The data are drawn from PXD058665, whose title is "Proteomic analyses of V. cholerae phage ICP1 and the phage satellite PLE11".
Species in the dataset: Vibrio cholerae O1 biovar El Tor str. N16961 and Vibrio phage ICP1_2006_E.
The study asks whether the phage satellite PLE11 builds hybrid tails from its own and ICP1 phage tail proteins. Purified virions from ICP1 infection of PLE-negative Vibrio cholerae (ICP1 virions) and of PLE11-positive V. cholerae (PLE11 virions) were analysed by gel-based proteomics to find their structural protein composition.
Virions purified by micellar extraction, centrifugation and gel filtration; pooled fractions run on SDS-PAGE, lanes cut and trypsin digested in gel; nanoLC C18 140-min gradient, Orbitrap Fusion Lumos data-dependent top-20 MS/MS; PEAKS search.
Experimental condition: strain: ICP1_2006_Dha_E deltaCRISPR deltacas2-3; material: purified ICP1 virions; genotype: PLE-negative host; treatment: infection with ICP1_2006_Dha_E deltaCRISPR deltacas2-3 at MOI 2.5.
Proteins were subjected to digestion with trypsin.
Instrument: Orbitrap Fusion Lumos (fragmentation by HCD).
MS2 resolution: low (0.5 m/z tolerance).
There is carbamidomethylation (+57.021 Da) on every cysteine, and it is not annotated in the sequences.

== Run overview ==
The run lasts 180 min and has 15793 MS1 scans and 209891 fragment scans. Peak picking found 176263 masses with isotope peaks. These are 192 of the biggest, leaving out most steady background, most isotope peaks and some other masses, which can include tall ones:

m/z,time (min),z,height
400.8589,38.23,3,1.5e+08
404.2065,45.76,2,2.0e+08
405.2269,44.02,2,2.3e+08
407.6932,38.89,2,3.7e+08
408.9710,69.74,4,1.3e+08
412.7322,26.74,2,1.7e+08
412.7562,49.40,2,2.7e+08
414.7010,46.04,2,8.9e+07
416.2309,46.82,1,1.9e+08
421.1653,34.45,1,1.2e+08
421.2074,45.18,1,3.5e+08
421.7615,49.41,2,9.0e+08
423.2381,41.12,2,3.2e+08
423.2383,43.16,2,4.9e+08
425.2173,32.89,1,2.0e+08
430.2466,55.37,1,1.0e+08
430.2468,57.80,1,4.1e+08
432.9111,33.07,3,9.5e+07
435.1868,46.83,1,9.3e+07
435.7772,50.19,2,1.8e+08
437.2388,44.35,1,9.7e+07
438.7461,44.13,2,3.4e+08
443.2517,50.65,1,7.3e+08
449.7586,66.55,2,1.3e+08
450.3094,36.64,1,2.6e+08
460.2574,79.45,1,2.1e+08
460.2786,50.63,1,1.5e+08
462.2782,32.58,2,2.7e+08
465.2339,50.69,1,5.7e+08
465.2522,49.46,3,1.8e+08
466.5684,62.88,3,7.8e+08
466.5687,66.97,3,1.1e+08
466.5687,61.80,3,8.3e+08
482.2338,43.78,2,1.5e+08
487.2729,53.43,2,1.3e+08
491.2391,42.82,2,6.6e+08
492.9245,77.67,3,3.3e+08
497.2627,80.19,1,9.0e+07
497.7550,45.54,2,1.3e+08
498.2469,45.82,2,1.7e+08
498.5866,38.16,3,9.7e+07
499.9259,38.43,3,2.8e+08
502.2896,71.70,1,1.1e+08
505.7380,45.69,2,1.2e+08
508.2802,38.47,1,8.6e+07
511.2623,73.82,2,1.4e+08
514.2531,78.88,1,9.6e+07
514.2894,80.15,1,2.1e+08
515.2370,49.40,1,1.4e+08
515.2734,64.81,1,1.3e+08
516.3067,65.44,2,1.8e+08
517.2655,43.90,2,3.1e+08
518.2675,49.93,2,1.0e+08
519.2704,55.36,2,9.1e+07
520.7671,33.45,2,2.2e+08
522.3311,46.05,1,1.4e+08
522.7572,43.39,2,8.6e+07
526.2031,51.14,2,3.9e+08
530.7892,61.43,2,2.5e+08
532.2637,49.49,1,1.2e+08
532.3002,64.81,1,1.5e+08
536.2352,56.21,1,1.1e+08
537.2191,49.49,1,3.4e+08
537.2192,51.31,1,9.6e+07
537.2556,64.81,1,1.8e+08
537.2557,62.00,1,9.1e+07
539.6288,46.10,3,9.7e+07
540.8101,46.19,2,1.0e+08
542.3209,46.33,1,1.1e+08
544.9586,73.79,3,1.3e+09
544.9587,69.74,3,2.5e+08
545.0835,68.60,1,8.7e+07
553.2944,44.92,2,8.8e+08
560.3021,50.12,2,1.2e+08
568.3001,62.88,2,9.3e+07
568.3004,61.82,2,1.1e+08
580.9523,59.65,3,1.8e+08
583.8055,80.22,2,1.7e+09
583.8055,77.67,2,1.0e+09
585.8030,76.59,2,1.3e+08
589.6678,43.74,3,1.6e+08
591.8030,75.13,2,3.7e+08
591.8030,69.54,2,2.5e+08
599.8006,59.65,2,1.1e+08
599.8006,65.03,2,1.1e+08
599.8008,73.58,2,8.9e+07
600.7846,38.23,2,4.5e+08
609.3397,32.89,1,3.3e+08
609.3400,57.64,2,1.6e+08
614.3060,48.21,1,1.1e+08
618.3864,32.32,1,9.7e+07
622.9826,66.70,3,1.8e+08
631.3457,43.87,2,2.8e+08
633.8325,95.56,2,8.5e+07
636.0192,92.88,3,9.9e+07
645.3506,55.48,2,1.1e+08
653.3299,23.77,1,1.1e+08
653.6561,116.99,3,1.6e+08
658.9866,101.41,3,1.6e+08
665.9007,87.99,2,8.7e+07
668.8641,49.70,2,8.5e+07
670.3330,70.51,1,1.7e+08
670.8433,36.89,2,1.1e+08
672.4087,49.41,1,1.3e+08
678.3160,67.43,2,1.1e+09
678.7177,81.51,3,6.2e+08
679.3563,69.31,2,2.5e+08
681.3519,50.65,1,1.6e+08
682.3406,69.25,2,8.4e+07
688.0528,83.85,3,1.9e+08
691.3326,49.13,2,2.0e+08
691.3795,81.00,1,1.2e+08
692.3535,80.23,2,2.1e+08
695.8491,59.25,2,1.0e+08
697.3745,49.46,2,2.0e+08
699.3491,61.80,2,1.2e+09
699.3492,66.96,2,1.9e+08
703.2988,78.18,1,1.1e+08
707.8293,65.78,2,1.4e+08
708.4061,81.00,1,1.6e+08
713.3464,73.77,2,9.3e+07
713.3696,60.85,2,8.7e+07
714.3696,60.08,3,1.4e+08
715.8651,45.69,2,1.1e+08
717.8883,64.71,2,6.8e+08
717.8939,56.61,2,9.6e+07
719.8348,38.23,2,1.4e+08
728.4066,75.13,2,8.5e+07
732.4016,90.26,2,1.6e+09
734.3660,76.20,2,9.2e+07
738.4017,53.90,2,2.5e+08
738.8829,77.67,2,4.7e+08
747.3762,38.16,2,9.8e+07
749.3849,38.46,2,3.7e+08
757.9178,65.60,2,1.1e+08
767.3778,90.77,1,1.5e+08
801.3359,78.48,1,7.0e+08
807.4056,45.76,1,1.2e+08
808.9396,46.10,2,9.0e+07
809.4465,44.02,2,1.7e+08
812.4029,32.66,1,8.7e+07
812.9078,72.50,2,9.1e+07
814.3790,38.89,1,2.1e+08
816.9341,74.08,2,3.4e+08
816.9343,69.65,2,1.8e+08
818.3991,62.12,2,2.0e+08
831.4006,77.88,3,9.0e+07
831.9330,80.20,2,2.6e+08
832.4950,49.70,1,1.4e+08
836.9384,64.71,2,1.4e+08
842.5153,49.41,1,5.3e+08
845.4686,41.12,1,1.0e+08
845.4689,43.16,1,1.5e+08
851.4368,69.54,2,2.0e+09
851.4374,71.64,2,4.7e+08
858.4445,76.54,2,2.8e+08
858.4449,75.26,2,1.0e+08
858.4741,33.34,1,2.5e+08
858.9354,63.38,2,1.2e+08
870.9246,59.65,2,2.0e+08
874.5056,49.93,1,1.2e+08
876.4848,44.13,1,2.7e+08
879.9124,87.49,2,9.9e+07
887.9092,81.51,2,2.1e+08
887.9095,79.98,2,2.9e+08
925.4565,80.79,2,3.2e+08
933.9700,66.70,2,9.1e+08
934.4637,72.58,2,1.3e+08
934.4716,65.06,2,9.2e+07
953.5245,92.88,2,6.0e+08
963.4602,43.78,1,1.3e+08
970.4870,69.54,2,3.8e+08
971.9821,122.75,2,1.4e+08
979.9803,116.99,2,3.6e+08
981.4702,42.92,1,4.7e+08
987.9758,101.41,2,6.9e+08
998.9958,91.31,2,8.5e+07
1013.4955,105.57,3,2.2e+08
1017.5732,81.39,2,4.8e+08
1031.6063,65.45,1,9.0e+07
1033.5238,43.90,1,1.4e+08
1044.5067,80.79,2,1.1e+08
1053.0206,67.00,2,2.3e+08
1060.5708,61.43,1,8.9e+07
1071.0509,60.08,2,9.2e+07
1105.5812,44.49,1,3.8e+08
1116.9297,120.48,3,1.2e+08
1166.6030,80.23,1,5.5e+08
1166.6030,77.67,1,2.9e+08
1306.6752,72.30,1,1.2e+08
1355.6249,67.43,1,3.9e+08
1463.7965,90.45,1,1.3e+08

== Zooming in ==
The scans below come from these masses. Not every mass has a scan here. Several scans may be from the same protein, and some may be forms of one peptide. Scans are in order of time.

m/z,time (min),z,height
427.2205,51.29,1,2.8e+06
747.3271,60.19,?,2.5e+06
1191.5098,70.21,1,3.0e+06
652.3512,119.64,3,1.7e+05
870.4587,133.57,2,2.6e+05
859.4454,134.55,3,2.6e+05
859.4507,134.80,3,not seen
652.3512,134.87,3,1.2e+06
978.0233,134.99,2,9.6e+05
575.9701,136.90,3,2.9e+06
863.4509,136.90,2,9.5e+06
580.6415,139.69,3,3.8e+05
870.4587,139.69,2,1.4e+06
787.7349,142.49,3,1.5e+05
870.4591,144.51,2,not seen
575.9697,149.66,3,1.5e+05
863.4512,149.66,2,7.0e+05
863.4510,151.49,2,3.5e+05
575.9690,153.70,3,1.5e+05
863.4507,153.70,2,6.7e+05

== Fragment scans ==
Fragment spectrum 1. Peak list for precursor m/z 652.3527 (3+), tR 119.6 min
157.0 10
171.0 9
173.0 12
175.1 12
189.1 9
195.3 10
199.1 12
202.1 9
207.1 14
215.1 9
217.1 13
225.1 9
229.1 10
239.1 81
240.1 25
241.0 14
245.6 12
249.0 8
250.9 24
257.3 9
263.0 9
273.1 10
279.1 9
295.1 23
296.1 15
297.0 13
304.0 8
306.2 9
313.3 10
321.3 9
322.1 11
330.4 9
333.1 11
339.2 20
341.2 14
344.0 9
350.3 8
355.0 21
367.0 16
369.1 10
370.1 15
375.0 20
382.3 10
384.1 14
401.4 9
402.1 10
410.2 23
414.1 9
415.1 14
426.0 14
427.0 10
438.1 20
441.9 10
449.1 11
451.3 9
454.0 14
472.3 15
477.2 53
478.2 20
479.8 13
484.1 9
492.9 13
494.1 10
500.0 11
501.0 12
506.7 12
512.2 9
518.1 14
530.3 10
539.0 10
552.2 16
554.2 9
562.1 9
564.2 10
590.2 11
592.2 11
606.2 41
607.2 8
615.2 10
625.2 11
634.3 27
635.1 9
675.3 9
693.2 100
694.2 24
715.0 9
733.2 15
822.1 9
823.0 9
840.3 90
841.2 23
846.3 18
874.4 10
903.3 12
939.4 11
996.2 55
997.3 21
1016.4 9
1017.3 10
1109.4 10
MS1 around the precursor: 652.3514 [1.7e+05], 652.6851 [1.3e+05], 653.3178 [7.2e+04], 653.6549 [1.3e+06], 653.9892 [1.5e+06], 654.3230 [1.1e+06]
Possible identities:
* SKNFLE[+14.0157]LLGVFSESNTR (90%)
Protein: Putative major head protein (ORF122, F1D1E5, Vibrio phage ICP1)
Peak identities:
175.1  y1
239.1  b4++ or y4++
477.2  y4 or b4
590.2  b5
606.2  y5
607.2  y5 13C
675.3  b12++ or y6-H2O
693.2  y6
694.2  y6 13C
733.2  b6
840.3  y7
841.2  y7 13C
846.3  b7
939.4  y8
996.2  y9
997.3  y9 13C
1016.4  b9
1109.4  y10

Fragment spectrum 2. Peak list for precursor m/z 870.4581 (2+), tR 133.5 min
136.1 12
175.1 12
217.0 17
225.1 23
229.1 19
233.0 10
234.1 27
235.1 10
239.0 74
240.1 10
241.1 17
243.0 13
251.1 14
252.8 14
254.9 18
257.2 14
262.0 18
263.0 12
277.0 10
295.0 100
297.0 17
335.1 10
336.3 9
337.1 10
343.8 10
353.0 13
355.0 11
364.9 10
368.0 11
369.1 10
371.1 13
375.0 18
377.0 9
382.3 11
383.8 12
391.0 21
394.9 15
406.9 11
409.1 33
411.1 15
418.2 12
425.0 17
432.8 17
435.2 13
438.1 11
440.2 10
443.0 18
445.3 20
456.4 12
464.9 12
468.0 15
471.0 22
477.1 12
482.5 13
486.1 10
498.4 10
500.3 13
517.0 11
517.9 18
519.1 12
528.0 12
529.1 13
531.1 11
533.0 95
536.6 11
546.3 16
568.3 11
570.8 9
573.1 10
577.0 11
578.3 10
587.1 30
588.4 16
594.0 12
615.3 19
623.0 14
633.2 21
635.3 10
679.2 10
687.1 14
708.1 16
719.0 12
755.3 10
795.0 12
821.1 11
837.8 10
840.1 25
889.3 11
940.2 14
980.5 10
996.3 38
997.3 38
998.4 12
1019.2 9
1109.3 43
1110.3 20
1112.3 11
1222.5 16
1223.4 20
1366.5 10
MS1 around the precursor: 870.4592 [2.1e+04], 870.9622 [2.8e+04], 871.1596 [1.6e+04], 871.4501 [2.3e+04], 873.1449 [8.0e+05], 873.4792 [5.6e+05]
Possible identities:
* NFLE[+14.0157]LLGVFSESNTR (40%)
Protein: Putative major head protein (ORF122, F1D1E5, Vibrio phage ICP1), if the peptide is right
Peak identities:
175.1  y1
234.1  a2
262.0  b2
375.0  b3
477.1  y4
517.9  b4
840.1  y7
996.3  y9
1109.3  y10
1110.3  y10 13C
1222.5  y11

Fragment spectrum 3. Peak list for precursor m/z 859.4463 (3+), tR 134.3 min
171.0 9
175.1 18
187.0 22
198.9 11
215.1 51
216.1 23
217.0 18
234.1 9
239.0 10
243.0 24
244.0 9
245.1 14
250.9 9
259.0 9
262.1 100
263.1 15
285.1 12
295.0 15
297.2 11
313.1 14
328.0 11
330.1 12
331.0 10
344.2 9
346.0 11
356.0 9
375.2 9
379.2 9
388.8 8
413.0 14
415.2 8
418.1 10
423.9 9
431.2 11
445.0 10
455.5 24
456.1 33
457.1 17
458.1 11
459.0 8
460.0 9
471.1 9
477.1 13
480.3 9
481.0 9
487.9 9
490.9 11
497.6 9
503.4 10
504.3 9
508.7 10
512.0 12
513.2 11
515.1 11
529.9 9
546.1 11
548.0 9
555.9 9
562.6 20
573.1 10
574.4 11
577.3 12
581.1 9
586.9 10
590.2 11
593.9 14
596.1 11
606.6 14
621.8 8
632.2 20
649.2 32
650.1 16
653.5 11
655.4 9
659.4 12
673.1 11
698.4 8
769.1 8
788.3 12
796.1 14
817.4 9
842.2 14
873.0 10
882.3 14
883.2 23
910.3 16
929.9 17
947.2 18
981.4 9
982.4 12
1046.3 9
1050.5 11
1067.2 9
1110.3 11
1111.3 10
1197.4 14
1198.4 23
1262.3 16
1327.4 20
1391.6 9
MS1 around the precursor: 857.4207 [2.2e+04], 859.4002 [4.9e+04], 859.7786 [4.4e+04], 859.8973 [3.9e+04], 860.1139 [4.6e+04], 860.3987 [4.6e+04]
Possible identities:
* SKNFLELLGVFSESN[+0.9840]TRYIDSR (95%)
Protein: Putative major head protein (ORF122, F1D1E5, Vibrio phage ICP1)
Peak identities:
175.1  y1
262.1  y2
313.1  b3-NH3
330.1  b3
456.1  y7++
477.1  b4
590.2  b5
653.5  y5
873.0  y15++
910.3  y7
1050.5  y18++

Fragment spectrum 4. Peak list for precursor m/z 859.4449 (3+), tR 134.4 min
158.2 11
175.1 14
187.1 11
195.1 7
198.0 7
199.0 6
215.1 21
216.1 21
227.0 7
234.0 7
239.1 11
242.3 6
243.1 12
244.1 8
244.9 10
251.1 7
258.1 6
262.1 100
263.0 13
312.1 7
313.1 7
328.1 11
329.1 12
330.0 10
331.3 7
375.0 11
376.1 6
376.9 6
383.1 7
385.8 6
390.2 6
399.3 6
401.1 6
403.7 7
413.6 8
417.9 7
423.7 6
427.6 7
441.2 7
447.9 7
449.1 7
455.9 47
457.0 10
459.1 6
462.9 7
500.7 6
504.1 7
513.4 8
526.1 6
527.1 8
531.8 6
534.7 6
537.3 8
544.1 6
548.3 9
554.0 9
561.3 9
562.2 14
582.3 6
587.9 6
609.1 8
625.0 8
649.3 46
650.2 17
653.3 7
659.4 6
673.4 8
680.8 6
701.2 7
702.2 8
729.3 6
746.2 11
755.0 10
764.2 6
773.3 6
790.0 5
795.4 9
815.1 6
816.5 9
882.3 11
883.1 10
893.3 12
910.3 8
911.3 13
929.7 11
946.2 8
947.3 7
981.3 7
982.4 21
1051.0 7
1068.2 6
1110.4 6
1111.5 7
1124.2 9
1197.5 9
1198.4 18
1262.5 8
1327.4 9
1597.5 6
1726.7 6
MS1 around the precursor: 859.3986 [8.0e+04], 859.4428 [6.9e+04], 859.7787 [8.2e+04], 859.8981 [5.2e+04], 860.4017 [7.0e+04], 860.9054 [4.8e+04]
The same precursor as scan 3 and at about the same time. Shared peaks include that scan's y1, y2, y5, y7 and y7++.
Possible identities:
* SKNFLELLGVFSESN[+0.9840]TRYIDSR (95%)
Protein: Putative major head protein (ORF122, F1D1E5, Vibrio phage ICP1)
Peak identities:
175.1  y1
216.1  b2
239.1  b4++
262.1  y2
312.1  b3-H2O
455.9  y7++
459.1  b4-H2O
513.4  y8++
625.0  b11++
653.3  y5
816.5  y14++
893.3  y7-NH3
910.3  y7
929.7  y16++
1124.2  y19++

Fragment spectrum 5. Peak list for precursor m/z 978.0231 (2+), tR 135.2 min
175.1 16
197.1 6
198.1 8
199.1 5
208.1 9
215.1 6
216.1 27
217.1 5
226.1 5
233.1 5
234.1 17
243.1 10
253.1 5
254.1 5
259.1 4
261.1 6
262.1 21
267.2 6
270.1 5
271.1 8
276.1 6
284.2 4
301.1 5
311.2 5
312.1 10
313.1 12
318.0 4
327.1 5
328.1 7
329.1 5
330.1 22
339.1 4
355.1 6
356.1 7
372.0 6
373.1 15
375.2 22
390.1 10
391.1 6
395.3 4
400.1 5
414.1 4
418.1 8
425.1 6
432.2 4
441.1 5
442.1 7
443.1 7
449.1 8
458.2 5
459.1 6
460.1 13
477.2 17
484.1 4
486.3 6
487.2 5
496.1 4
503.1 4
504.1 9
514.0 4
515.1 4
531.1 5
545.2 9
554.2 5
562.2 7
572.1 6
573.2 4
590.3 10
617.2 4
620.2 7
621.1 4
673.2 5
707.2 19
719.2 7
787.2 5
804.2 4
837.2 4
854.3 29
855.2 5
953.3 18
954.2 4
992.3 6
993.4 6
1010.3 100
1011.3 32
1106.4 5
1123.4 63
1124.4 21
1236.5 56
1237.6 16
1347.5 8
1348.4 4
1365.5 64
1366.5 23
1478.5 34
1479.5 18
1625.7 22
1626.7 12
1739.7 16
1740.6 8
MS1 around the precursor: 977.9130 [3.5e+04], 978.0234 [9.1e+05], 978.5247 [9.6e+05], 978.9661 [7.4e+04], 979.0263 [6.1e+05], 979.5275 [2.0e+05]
Compared with scan 3, the neutral mass is about 621.29 Da lighter. The peaks in common include that scan's b3, b5 and y1.
Possible identities:
* SKNFLELLGVFSE[+14.0157]SNTR (85%)
Protein: Putative major head protein (ORF122, F1D1E5, Vibrio phage ICP1)
Peak identities:
175.1  y1
198.1  b2-H2O
216.1  b2
259.1  y2-NH3
276.1  y2
312.1  b3-H2O
313.1  b3-NH3
330.1  b3
372.0  y3-H2O
373.1  y3-NH3
390.1  y3
449.1  a4
460.1  b4-NH3 or y4-NH3
477.2  y4 or b4
572.1  b5-H2O
590.3  b5
620.2  y5
621.1  y5 13C
707.2  y6
719.2  b6
837.2  y7-NH3
854.3  y7
855.2  y7 13C
953.3  y8
954.2  y8 13C
992.3  y9-H2O
1010.3  y9
1011.3  y9 13C
1106.4  y10-NH3
1123.4  y10
1124.4  y10 13C
1236.5  y11
1237.6  y11 13C
1347.5  y12-H2O
1348.4  y12-H2O 13C
1365.5  y12
1366.5  y12 13C
1478.5  y13
1479.5  y13 13C
1625.7  y14
1626.7  y14 13C
1739.7  y15
1740.6  y15 13C

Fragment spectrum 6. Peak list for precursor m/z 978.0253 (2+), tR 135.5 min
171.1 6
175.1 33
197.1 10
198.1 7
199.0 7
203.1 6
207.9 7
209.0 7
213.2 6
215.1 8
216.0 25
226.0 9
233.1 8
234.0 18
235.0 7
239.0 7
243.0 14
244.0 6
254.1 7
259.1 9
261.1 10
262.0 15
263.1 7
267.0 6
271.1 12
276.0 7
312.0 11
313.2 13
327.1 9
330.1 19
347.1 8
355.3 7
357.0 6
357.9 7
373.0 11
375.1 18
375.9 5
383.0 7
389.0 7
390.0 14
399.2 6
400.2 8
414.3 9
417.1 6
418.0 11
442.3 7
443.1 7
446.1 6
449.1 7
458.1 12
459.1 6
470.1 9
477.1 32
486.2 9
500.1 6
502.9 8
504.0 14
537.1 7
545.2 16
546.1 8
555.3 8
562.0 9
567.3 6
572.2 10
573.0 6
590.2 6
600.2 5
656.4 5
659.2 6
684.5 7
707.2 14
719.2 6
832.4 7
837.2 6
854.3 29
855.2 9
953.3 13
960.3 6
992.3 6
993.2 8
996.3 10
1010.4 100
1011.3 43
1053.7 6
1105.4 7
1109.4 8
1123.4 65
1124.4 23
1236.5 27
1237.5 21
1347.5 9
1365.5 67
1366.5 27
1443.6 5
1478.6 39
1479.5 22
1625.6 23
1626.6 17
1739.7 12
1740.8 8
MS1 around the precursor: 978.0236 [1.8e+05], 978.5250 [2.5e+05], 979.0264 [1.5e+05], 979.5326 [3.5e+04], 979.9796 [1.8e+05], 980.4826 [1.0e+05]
Same precursor as scan 5 and at about the same time. Recurring here: that scan's y8, y9, y10, y11, y12, y13, y14 and y15.
Possible identities:
* SKNFLELLGVFSE[+14.0157]SNTR (85%)
Protein: Putative major head protein (ORF122, F1D1E5, Vibrio phage ICP1)
Peak identities:
175.1  y1
199.0  b2-NH3
216.0  b2
259.1  y2-NH3
276.0  y2
312.0  b3-H2O
313.2  b3-NH3
330.1  b3
373.0  y3-NH3
390.0  y3
449.1  a4
477.1  y4 or b4
562.0  y10++ or a5
572.2  b5-H2O
590.2  b5
707.2  y6
719.2  b6
832.4  b7
837.2  y7-NH3
854.3  y7
855.2  y7 13C
953.3  y8
992.3  y9-H2O
993.2  y9-NH3
1010.4  y9
1011.3  y9 13C
1105.4  y10-H2O
1123.4  y10
1124.4  y10 13C
1236.5  y11
1237.5  y11 13C
1347.5  y12-H2O
1365.5  y12
1366.5  y12 13C
1478.6  y13
1479.5  y13 13C
1625.6  y14
1626.6  y14 13C
1739.7  y15
1740.8  y15 13C

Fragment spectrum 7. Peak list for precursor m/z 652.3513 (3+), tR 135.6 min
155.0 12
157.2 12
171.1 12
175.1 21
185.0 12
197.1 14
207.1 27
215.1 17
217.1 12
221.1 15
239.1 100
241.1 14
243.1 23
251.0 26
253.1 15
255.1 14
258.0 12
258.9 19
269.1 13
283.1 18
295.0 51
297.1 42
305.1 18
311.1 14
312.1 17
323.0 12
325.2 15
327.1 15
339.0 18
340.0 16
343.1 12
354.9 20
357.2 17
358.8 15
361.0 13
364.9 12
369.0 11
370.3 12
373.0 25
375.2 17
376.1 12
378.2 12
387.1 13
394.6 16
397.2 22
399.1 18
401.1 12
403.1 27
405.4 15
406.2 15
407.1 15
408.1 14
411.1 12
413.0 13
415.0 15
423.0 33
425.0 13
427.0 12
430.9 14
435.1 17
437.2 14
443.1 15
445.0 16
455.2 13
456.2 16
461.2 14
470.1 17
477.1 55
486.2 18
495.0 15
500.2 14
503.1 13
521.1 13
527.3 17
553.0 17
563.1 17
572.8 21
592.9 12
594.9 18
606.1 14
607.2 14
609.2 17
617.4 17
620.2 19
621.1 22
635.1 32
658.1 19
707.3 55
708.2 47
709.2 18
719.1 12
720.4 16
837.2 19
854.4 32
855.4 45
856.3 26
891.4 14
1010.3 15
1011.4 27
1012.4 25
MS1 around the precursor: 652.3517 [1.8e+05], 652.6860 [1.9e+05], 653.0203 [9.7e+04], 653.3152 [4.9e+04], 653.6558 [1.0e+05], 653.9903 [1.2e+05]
Possible identities: unassigned

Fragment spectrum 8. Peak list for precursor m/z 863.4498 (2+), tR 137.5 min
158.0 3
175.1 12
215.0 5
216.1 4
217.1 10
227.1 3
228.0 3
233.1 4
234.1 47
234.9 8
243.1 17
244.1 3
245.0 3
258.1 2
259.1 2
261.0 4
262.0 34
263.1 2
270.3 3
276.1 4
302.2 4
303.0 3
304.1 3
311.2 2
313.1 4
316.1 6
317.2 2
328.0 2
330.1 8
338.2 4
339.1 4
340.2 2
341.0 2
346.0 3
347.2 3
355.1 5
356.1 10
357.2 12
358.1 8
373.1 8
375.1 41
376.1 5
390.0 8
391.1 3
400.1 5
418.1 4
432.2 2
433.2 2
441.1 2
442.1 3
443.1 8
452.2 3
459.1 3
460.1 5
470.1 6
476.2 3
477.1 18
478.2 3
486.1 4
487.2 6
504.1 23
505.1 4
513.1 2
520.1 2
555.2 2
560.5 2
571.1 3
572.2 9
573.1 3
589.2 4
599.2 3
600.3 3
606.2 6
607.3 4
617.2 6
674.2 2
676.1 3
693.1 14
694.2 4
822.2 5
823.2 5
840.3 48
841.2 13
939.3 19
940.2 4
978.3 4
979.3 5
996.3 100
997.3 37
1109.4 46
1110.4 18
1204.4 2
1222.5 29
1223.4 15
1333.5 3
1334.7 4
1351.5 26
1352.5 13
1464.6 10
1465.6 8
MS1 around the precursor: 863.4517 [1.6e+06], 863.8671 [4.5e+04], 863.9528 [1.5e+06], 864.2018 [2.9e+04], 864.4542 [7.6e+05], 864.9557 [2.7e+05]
Relative to scan 5, the neutral mass is about 229.15 Da lighter. Recurring here: that scan's y1, y2 and y3.
Possible identities:
* NFLELLGVFSESNTR (99%)
Protein: Putative major head protein (ORF122, F1D1E5, Vibrio phage ICP1)
Peak identities:
158.0  y1-NH3
175.1  y1
234.1  a2
258.1  y2-H2O
262.0  b2
276.1  y2
347.2  a3
357.2  b3-H2O
373.1  y3-NH3
375.1  b3
376.1  b3 13C
390.0  y3
391.1  y3 13C
459.1  y4-H2O
460.1  y4-NH3
470.1  y8++
477.1  y4
478.2  y4 13C
486.1  b4-H2O
487.2  b4-NH3
504.1  b4
505.1  b4 13C
555.2  y10++
589.2  a5
599.2  b5-H2O
606.2  y5
617.2  b5
693.1  y6
694.2  y6 13C
822.2  y7-H2O
823.2  y7-NH3
840.3  y7
841.2  y7 13C
939.3  y8
940.2  y8 13C
978.3  y9-H2O
979.3  y9-NH3
996.3  y9
997.3  y9 13C
1109.4  y10
1110.4  y10 13C
1204.4  y11-H2O
1222.5  y11
1223.4  y11 13C
1333.5  y12-H2O
1351.5  y12
1352.5  y12 13C
1464.6  y13
1465.6  y13 13C

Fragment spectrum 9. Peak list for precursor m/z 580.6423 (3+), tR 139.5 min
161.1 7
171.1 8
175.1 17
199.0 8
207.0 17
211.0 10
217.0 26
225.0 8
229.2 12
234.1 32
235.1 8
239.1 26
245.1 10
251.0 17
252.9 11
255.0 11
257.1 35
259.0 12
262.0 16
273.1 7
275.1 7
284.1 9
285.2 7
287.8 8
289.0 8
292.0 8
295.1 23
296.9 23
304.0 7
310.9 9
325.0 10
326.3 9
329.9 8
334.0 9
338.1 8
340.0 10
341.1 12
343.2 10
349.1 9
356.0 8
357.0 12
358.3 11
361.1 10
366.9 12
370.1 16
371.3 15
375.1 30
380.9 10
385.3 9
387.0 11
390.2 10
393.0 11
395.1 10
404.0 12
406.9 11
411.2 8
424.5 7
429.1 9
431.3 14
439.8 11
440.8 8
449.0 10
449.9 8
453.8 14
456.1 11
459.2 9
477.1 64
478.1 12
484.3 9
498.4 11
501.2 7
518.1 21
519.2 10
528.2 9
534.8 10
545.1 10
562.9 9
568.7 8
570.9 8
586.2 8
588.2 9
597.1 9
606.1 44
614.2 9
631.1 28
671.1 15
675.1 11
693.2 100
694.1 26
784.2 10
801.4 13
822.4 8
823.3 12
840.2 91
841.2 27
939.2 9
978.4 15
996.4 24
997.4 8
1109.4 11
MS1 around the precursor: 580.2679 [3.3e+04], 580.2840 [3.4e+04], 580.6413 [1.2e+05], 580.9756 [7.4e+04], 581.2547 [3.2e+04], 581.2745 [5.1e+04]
Relative to scan 8, this peptide measures about 14.02 Da heavier. The peaks in common include scan 8's y1, y3, y4, y5, y6, y7, y9 and y10. Moved by the same mass: scan 8's b4 to 518.1, b5 to 631.1.
Possible identities:
* NFLE[+14.0157]LLGVFSESNTR (90%)
Protein: Putative major head protein (ORF122, F1D1E5, Vibrio phage ICP1)
Peak identities:
175.1  y1
234.1  a2
262.0  b2
304.0  y5++
375.1  b3
390.2  y3
477.1  y4
478.1  y4 13C
501.2  b4-NH3
518.1  b4
588.2  y5-H2O
606.1  y5
614.2  b5-NH3
631.1  b5
693.2  y6
694.1  y6 13C
801.4  b7
840.2  y7
841.2  y7 13C
996.4  y9
997.4  y9 13C
1109.4  y10

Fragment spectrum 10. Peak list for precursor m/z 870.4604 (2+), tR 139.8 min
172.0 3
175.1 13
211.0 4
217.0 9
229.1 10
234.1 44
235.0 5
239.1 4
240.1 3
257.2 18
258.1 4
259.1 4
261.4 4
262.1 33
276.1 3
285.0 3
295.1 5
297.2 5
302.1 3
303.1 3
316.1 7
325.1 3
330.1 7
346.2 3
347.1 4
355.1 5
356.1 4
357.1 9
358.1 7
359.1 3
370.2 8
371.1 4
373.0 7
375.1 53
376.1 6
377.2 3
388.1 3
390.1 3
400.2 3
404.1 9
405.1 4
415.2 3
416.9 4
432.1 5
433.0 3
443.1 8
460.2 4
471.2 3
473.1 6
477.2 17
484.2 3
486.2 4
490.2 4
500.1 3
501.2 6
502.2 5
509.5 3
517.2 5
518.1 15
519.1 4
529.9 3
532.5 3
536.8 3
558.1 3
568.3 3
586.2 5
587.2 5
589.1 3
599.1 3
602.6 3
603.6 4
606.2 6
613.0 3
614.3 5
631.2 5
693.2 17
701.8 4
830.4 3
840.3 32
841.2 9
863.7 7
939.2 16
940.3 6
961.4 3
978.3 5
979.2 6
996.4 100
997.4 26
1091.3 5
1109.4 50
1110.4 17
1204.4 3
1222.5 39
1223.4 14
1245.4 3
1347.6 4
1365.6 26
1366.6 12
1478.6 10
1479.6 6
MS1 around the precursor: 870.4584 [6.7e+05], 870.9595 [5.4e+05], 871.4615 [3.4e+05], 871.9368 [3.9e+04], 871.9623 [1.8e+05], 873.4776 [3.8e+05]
The same neutral mass as scan 9, at another charge and at about the same time. Shared peaks include that scan's y1, y3, y4, y5, y6, y7, y9 and y10.
Possible identities:
* NFLE[+14.0157]LLGVFSESNTR (90%)
Protein: Putative major head protein (ORF122, F1D1E5, Vibrio phage ICP1)
Peak identities:
175.1  y1
234.1  a2
262.1  b2
276.1  y2
347.1  a3
357.1  b3-H2O
373.0  y3-NH3
375.1  b3
376.1  b3 13C
390.1  y3
460.2  y4-NH3
477.2  y4
500.1  b4-H2O
501.2  b4-NH3
518.1  b4
519.1  b4 13C
606.2  y5
614.3  b5-NH3
631.2  b5
693.2  y6
840.3  y7
841.2  y7 13C
939.2  y8
940.3  y8 13C
978.3  y9-H2O
996.4  y9
997.4  y9 13C
1109.4  y10
1110.4  y10 13C
1222.5  y11
1223.4  y11 13C
1347.6  y12-H2O
1365.6  y12
1366.6  y12 13C
1478.6  y13
1479.6  y13 13C

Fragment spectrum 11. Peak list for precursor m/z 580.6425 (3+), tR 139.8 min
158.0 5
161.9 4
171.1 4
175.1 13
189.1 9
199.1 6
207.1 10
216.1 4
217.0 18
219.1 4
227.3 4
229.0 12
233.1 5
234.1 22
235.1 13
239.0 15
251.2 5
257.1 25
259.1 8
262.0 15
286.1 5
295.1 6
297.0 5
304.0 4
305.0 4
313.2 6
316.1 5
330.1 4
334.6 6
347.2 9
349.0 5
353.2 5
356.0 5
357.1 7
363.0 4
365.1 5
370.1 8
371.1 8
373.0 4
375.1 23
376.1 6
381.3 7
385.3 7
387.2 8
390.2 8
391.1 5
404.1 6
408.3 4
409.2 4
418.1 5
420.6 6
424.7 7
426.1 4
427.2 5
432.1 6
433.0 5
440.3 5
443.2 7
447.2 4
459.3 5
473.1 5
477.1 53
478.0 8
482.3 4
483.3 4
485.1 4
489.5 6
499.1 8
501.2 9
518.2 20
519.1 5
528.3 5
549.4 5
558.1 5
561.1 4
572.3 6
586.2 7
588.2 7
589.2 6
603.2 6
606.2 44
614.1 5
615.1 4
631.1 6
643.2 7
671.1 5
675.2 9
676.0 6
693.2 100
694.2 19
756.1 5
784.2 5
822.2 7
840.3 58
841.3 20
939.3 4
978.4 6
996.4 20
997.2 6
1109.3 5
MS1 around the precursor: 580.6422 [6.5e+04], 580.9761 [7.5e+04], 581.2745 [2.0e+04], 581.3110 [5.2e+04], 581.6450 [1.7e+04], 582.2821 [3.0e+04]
The same neutral mass as scan 10, in a different charge state and at about the same time. The peaks in common include that scan's y1, y3, y4, y5, y6, y7, y8 and y9.
Possible identities:
* NFLE[+14.0157]LLGVFSESNTR (90%)
Protein: Putative major head protein (ORF122, F1D1E5, Vibrio phage ICP1)
Peak identities:
158.0  y1-NH3
175.1  y1
234.1  a2
239.0  y4++
259.1  y2-NH3
262.0  b2
347.2  y6++ or a3
357.1  b3-H2O
375.1  b3
376.1  b3 13C
390.2  y3
420.6  y7++
477.1  y4
478.0  y4 13C
499.1  y9++
501.2  b4-NH3
518.2  b4
519.1  b4 13C
588.2  y5-H2O
606.2  y5
693.2  y6
694.2  y6 13C
840.3  y7
841.3  y7 13C
939.3  y8
996.4  y9
997.2  y9 13C

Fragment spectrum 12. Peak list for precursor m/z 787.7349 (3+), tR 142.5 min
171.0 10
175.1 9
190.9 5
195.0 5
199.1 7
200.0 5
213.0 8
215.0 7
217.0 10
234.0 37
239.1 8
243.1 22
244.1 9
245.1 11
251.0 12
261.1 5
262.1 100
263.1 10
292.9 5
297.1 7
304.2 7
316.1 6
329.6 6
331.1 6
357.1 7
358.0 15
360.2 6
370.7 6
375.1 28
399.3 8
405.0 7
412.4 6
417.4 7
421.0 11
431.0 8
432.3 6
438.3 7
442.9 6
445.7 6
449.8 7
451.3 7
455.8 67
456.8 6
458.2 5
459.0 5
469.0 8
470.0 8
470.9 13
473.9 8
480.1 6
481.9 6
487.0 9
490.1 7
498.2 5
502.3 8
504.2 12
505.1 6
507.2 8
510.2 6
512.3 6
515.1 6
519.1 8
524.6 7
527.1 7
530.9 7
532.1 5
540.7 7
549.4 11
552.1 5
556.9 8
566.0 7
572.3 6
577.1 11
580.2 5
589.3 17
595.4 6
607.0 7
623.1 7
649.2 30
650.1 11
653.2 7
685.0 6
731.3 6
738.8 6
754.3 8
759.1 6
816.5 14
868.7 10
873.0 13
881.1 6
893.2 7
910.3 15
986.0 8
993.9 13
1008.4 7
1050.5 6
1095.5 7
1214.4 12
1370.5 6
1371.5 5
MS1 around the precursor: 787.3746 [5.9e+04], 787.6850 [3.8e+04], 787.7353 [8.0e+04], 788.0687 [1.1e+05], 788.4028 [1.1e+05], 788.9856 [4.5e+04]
Compared with scan 4, the neutral mass is about 215.13 Da lighter. Recurring here: scan 4's y1, y5, y7, y7++ and y14++.
Possible identities:
* NFLELLGVFSESN[+0.9840]TRYIDSR (99%)
Protein: Putative major head protein (ORF122, F1D1E5, Vibrio phage ICP1)
Peak identities:
175.1  y1
234.0  a2
245.1  y2-NH3 or b2-NH3
262.1  y2 or b2
357.1  b3-H2O
358.0  b3-NH3
375.1  b3
455.8  y7++
490.1  y4
504.2  b4
589.3  a5
653.2  y5
816.5  y14++
873.0  y15++
910.3  y7
993.9  y17++
1008.4  y8-NH3

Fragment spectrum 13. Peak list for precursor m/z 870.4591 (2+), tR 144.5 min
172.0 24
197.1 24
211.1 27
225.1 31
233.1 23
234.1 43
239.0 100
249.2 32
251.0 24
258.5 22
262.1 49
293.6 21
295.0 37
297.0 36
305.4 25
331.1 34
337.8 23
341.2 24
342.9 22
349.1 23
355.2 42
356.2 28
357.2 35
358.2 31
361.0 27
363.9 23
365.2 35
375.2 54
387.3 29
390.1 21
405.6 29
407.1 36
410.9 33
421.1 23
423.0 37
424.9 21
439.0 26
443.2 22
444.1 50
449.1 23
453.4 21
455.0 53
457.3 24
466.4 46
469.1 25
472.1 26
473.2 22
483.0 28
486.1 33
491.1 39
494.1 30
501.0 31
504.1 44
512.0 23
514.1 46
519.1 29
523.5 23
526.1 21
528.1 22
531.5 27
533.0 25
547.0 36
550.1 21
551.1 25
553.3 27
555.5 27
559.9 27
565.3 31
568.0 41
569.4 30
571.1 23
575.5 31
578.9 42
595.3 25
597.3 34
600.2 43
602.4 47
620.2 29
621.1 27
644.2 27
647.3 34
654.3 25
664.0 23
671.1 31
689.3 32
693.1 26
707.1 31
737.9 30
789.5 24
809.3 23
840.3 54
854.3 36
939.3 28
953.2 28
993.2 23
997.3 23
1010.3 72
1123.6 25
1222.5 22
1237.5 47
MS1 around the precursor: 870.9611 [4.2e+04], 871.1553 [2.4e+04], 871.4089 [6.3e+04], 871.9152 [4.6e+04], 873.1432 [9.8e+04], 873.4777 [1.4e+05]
Same neutral mass as scan 9, at another charge, but 5 min later. A modification may sit on another residue here, which would move the fragments between the two sites. Shared peaks include scan 9's b2, b3 and y3.
Possible identities:
* NFLELLGVFSE[+14.0157]SNTR (65%)
* NFLELLGVFSESNTR[+14.0157] (25%)
Localization is not certain.
Protein: Putative major head protein (ORF122, F1D1E5, Vibrio phage ICP1)
Peak identities, taking the likeliest candidate:
234.1  a2
262.1  b2
375.2  b3
390.1  y3
504.1  b4
600.2  b5-NH3
620.2  y5
854.3  y7
1123.6  y10

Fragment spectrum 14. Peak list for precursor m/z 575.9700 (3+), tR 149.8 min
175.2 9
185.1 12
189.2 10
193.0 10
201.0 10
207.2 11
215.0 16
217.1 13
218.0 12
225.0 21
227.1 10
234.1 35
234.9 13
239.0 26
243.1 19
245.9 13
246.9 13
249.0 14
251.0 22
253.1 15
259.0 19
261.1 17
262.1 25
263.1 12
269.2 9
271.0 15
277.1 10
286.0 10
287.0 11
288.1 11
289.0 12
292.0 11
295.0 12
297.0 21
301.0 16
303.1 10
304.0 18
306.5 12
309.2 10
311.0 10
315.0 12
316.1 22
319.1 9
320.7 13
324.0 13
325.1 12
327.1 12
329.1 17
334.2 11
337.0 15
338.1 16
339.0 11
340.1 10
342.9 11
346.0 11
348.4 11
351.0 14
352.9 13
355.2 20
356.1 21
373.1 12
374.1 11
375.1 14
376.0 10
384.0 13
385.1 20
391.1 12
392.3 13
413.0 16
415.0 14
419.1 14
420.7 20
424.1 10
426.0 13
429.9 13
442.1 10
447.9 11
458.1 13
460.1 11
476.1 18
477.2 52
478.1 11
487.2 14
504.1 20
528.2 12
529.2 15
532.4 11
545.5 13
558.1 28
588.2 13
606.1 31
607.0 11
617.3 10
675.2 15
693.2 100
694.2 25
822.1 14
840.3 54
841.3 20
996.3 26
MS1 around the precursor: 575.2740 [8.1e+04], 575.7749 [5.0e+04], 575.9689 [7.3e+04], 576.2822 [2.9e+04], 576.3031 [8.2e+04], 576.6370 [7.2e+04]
The same neutral mass as scan 8, at another charge, but 12 min later. Shared peaks include scan 8's b3, b4, b5, y4, y5, y6, y7 and y9.
Possible identities:
* NFLELLGVFSESNTR (99%)
Protein: Putative major head protein (ORF122, F1D1E5, Vibrio phage ICP1)
Peak identities:
234.1  a2
259.0  y2-NH3
262.1  b2
373.1  y3-NH3
375.1  b3
420.7  y7++
477.2  y4
478.1  y4 13C
504.1  b4
606.1  y5
607.0  y5 13C
617.3  b5
693.2  y6
694.2  y6 13C
840.3  y7
841.3  y7 13C
996.3  y9

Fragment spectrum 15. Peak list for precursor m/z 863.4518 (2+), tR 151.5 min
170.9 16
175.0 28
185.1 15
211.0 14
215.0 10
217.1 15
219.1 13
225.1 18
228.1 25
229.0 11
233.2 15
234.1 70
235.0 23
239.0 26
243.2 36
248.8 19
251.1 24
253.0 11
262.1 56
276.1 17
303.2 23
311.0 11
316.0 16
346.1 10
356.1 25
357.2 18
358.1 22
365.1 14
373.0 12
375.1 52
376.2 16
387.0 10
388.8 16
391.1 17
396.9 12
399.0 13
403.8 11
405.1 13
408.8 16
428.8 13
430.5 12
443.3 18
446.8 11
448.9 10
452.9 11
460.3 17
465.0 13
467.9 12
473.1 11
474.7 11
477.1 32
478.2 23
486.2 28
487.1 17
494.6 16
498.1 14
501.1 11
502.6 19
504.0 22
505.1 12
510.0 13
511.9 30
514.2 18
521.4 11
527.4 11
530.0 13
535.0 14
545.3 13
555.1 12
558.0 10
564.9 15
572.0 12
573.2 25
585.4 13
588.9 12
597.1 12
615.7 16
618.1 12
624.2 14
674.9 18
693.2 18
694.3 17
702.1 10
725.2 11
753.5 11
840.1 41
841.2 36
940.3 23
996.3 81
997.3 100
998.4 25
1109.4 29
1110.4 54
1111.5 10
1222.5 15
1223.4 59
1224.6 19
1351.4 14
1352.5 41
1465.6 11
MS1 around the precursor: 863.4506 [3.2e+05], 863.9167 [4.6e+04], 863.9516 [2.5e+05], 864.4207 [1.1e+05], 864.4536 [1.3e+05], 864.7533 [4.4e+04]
The same neutral mass as scan 14, in a different charge state, but 2 min later. Shared peaks include scan 14's b2, b3, b4, y4, y6, y7 and y9.
Possible identities:
* NFLELLGVFSESNTR (99%)
Protein: Putative major head protein (ORF122, F1D1E5, Vibrio phage ICP1)
Peak identities:
175.0  y1
234.1  a2
262.1  b2
276.1  y2
358.1  b3-NH3
375.1  b3
376.2  b3 13C
477.1  y4
486.2  b4-H2O
504.0  b4
693.2  y6
840.1  y7
996.3  y9
1109.4  y10
1222.5  y11
1351.4  y12

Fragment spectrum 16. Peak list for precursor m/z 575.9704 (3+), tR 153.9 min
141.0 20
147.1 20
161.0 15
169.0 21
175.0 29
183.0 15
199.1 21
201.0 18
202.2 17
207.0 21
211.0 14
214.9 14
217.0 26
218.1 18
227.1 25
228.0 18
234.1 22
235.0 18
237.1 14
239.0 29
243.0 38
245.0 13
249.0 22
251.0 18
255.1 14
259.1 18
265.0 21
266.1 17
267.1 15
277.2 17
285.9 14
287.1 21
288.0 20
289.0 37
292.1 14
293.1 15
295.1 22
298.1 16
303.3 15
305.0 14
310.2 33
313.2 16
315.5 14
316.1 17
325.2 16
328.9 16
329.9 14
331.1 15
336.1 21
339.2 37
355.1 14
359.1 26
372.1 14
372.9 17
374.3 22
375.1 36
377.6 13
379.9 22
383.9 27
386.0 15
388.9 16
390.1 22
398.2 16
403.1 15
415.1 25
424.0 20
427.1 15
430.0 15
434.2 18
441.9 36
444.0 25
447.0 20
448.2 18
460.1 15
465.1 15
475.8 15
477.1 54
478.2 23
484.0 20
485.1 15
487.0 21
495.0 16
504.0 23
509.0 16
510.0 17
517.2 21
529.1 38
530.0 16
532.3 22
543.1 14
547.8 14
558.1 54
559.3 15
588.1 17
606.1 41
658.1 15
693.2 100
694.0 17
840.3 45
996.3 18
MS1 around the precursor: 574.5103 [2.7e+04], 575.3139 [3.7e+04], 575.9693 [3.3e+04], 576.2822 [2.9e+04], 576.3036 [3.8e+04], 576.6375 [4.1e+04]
The same neutral mass as scan 15, at another charge, but 2 min later. Recurring here: scan 15's b3, y1, y4, y6, y7 and y9.
Possible identities:
* NFLELLGVFSESNTR (99%)
Protein: Putative major head protein (ORF122, F1D1E5, Vibrio phage ICP1)
Peak identities:
175.0  y1
245.0  b2-NH3
372.1  y3-H2O
375.1  b3
390.1  y3
460.1  y4-NH3
477.1  y4
478.2  y4 13C
517.2  b9++
588.1  y5-H2O
606.1  y5
693.2  y6
694.0  y6 13C
840.3  y7
996.3  y9

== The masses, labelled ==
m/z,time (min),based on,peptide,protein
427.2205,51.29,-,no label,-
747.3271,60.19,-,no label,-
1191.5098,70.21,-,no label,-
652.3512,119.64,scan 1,SKNFLE[+14.0157]LLGVFSESNTR,ORF122
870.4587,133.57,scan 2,NFLE[+14.0157]LLGVFSESNTR (only a guess),"ORF122, if the peptide is right"
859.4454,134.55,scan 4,SKNFLELLGVFSESN[+0.9840]TRYIDSR,ORF122
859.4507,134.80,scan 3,SKNFLELLGVFSESN[+0.9840]TRYIDSR,ORF122
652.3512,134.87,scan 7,no label,-
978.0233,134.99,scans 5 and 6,SKNFLELLGVFSE[+14.0157]SNTR,ORF122
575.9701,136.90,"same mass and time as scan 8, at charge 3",NFLELLGVFSESNTR,ORF122
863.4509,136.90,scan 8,NFLELLGVFSESNTR,ORF122
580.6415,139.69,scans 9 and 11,NFLE[+14.0157]LLGVFSESNTR,ORF122
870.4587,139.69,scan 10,NFLE[+14.0157]LLGVFSESNTR,ORF122
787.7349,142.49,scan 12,NFLELLGVFSESN[+0.9840]TRYIDSR,ORF122
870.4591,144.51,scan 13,NFLELLGVFSE[+14.0157]SNTR (site uncertain),ORF122
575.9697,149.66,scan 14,NFLELLGVFSESNTR,ORF122
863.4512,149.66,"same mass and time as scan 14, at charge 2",NFLELLGVFSESNTR,ORF122
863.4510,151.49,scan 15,NFLELLGVFSESNTR,ORF122
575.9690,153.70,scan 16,NFLELLGVFSESNTR,ORF122
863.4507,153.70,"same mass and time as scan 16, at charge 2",NFLELLGVFSESNTR,ORF122

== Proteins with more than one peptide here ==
- Scans 1, 3, 4, 5, 6, 8, 9, 10, 11, 12, 13, 14, 15 and 16: 4 peptides of Putative major head protein (ORF122, F1D1E5, Vibrio phage ICP1). These scans cover residues 22-43 of its 339 residues. Scan 2 may belong here too.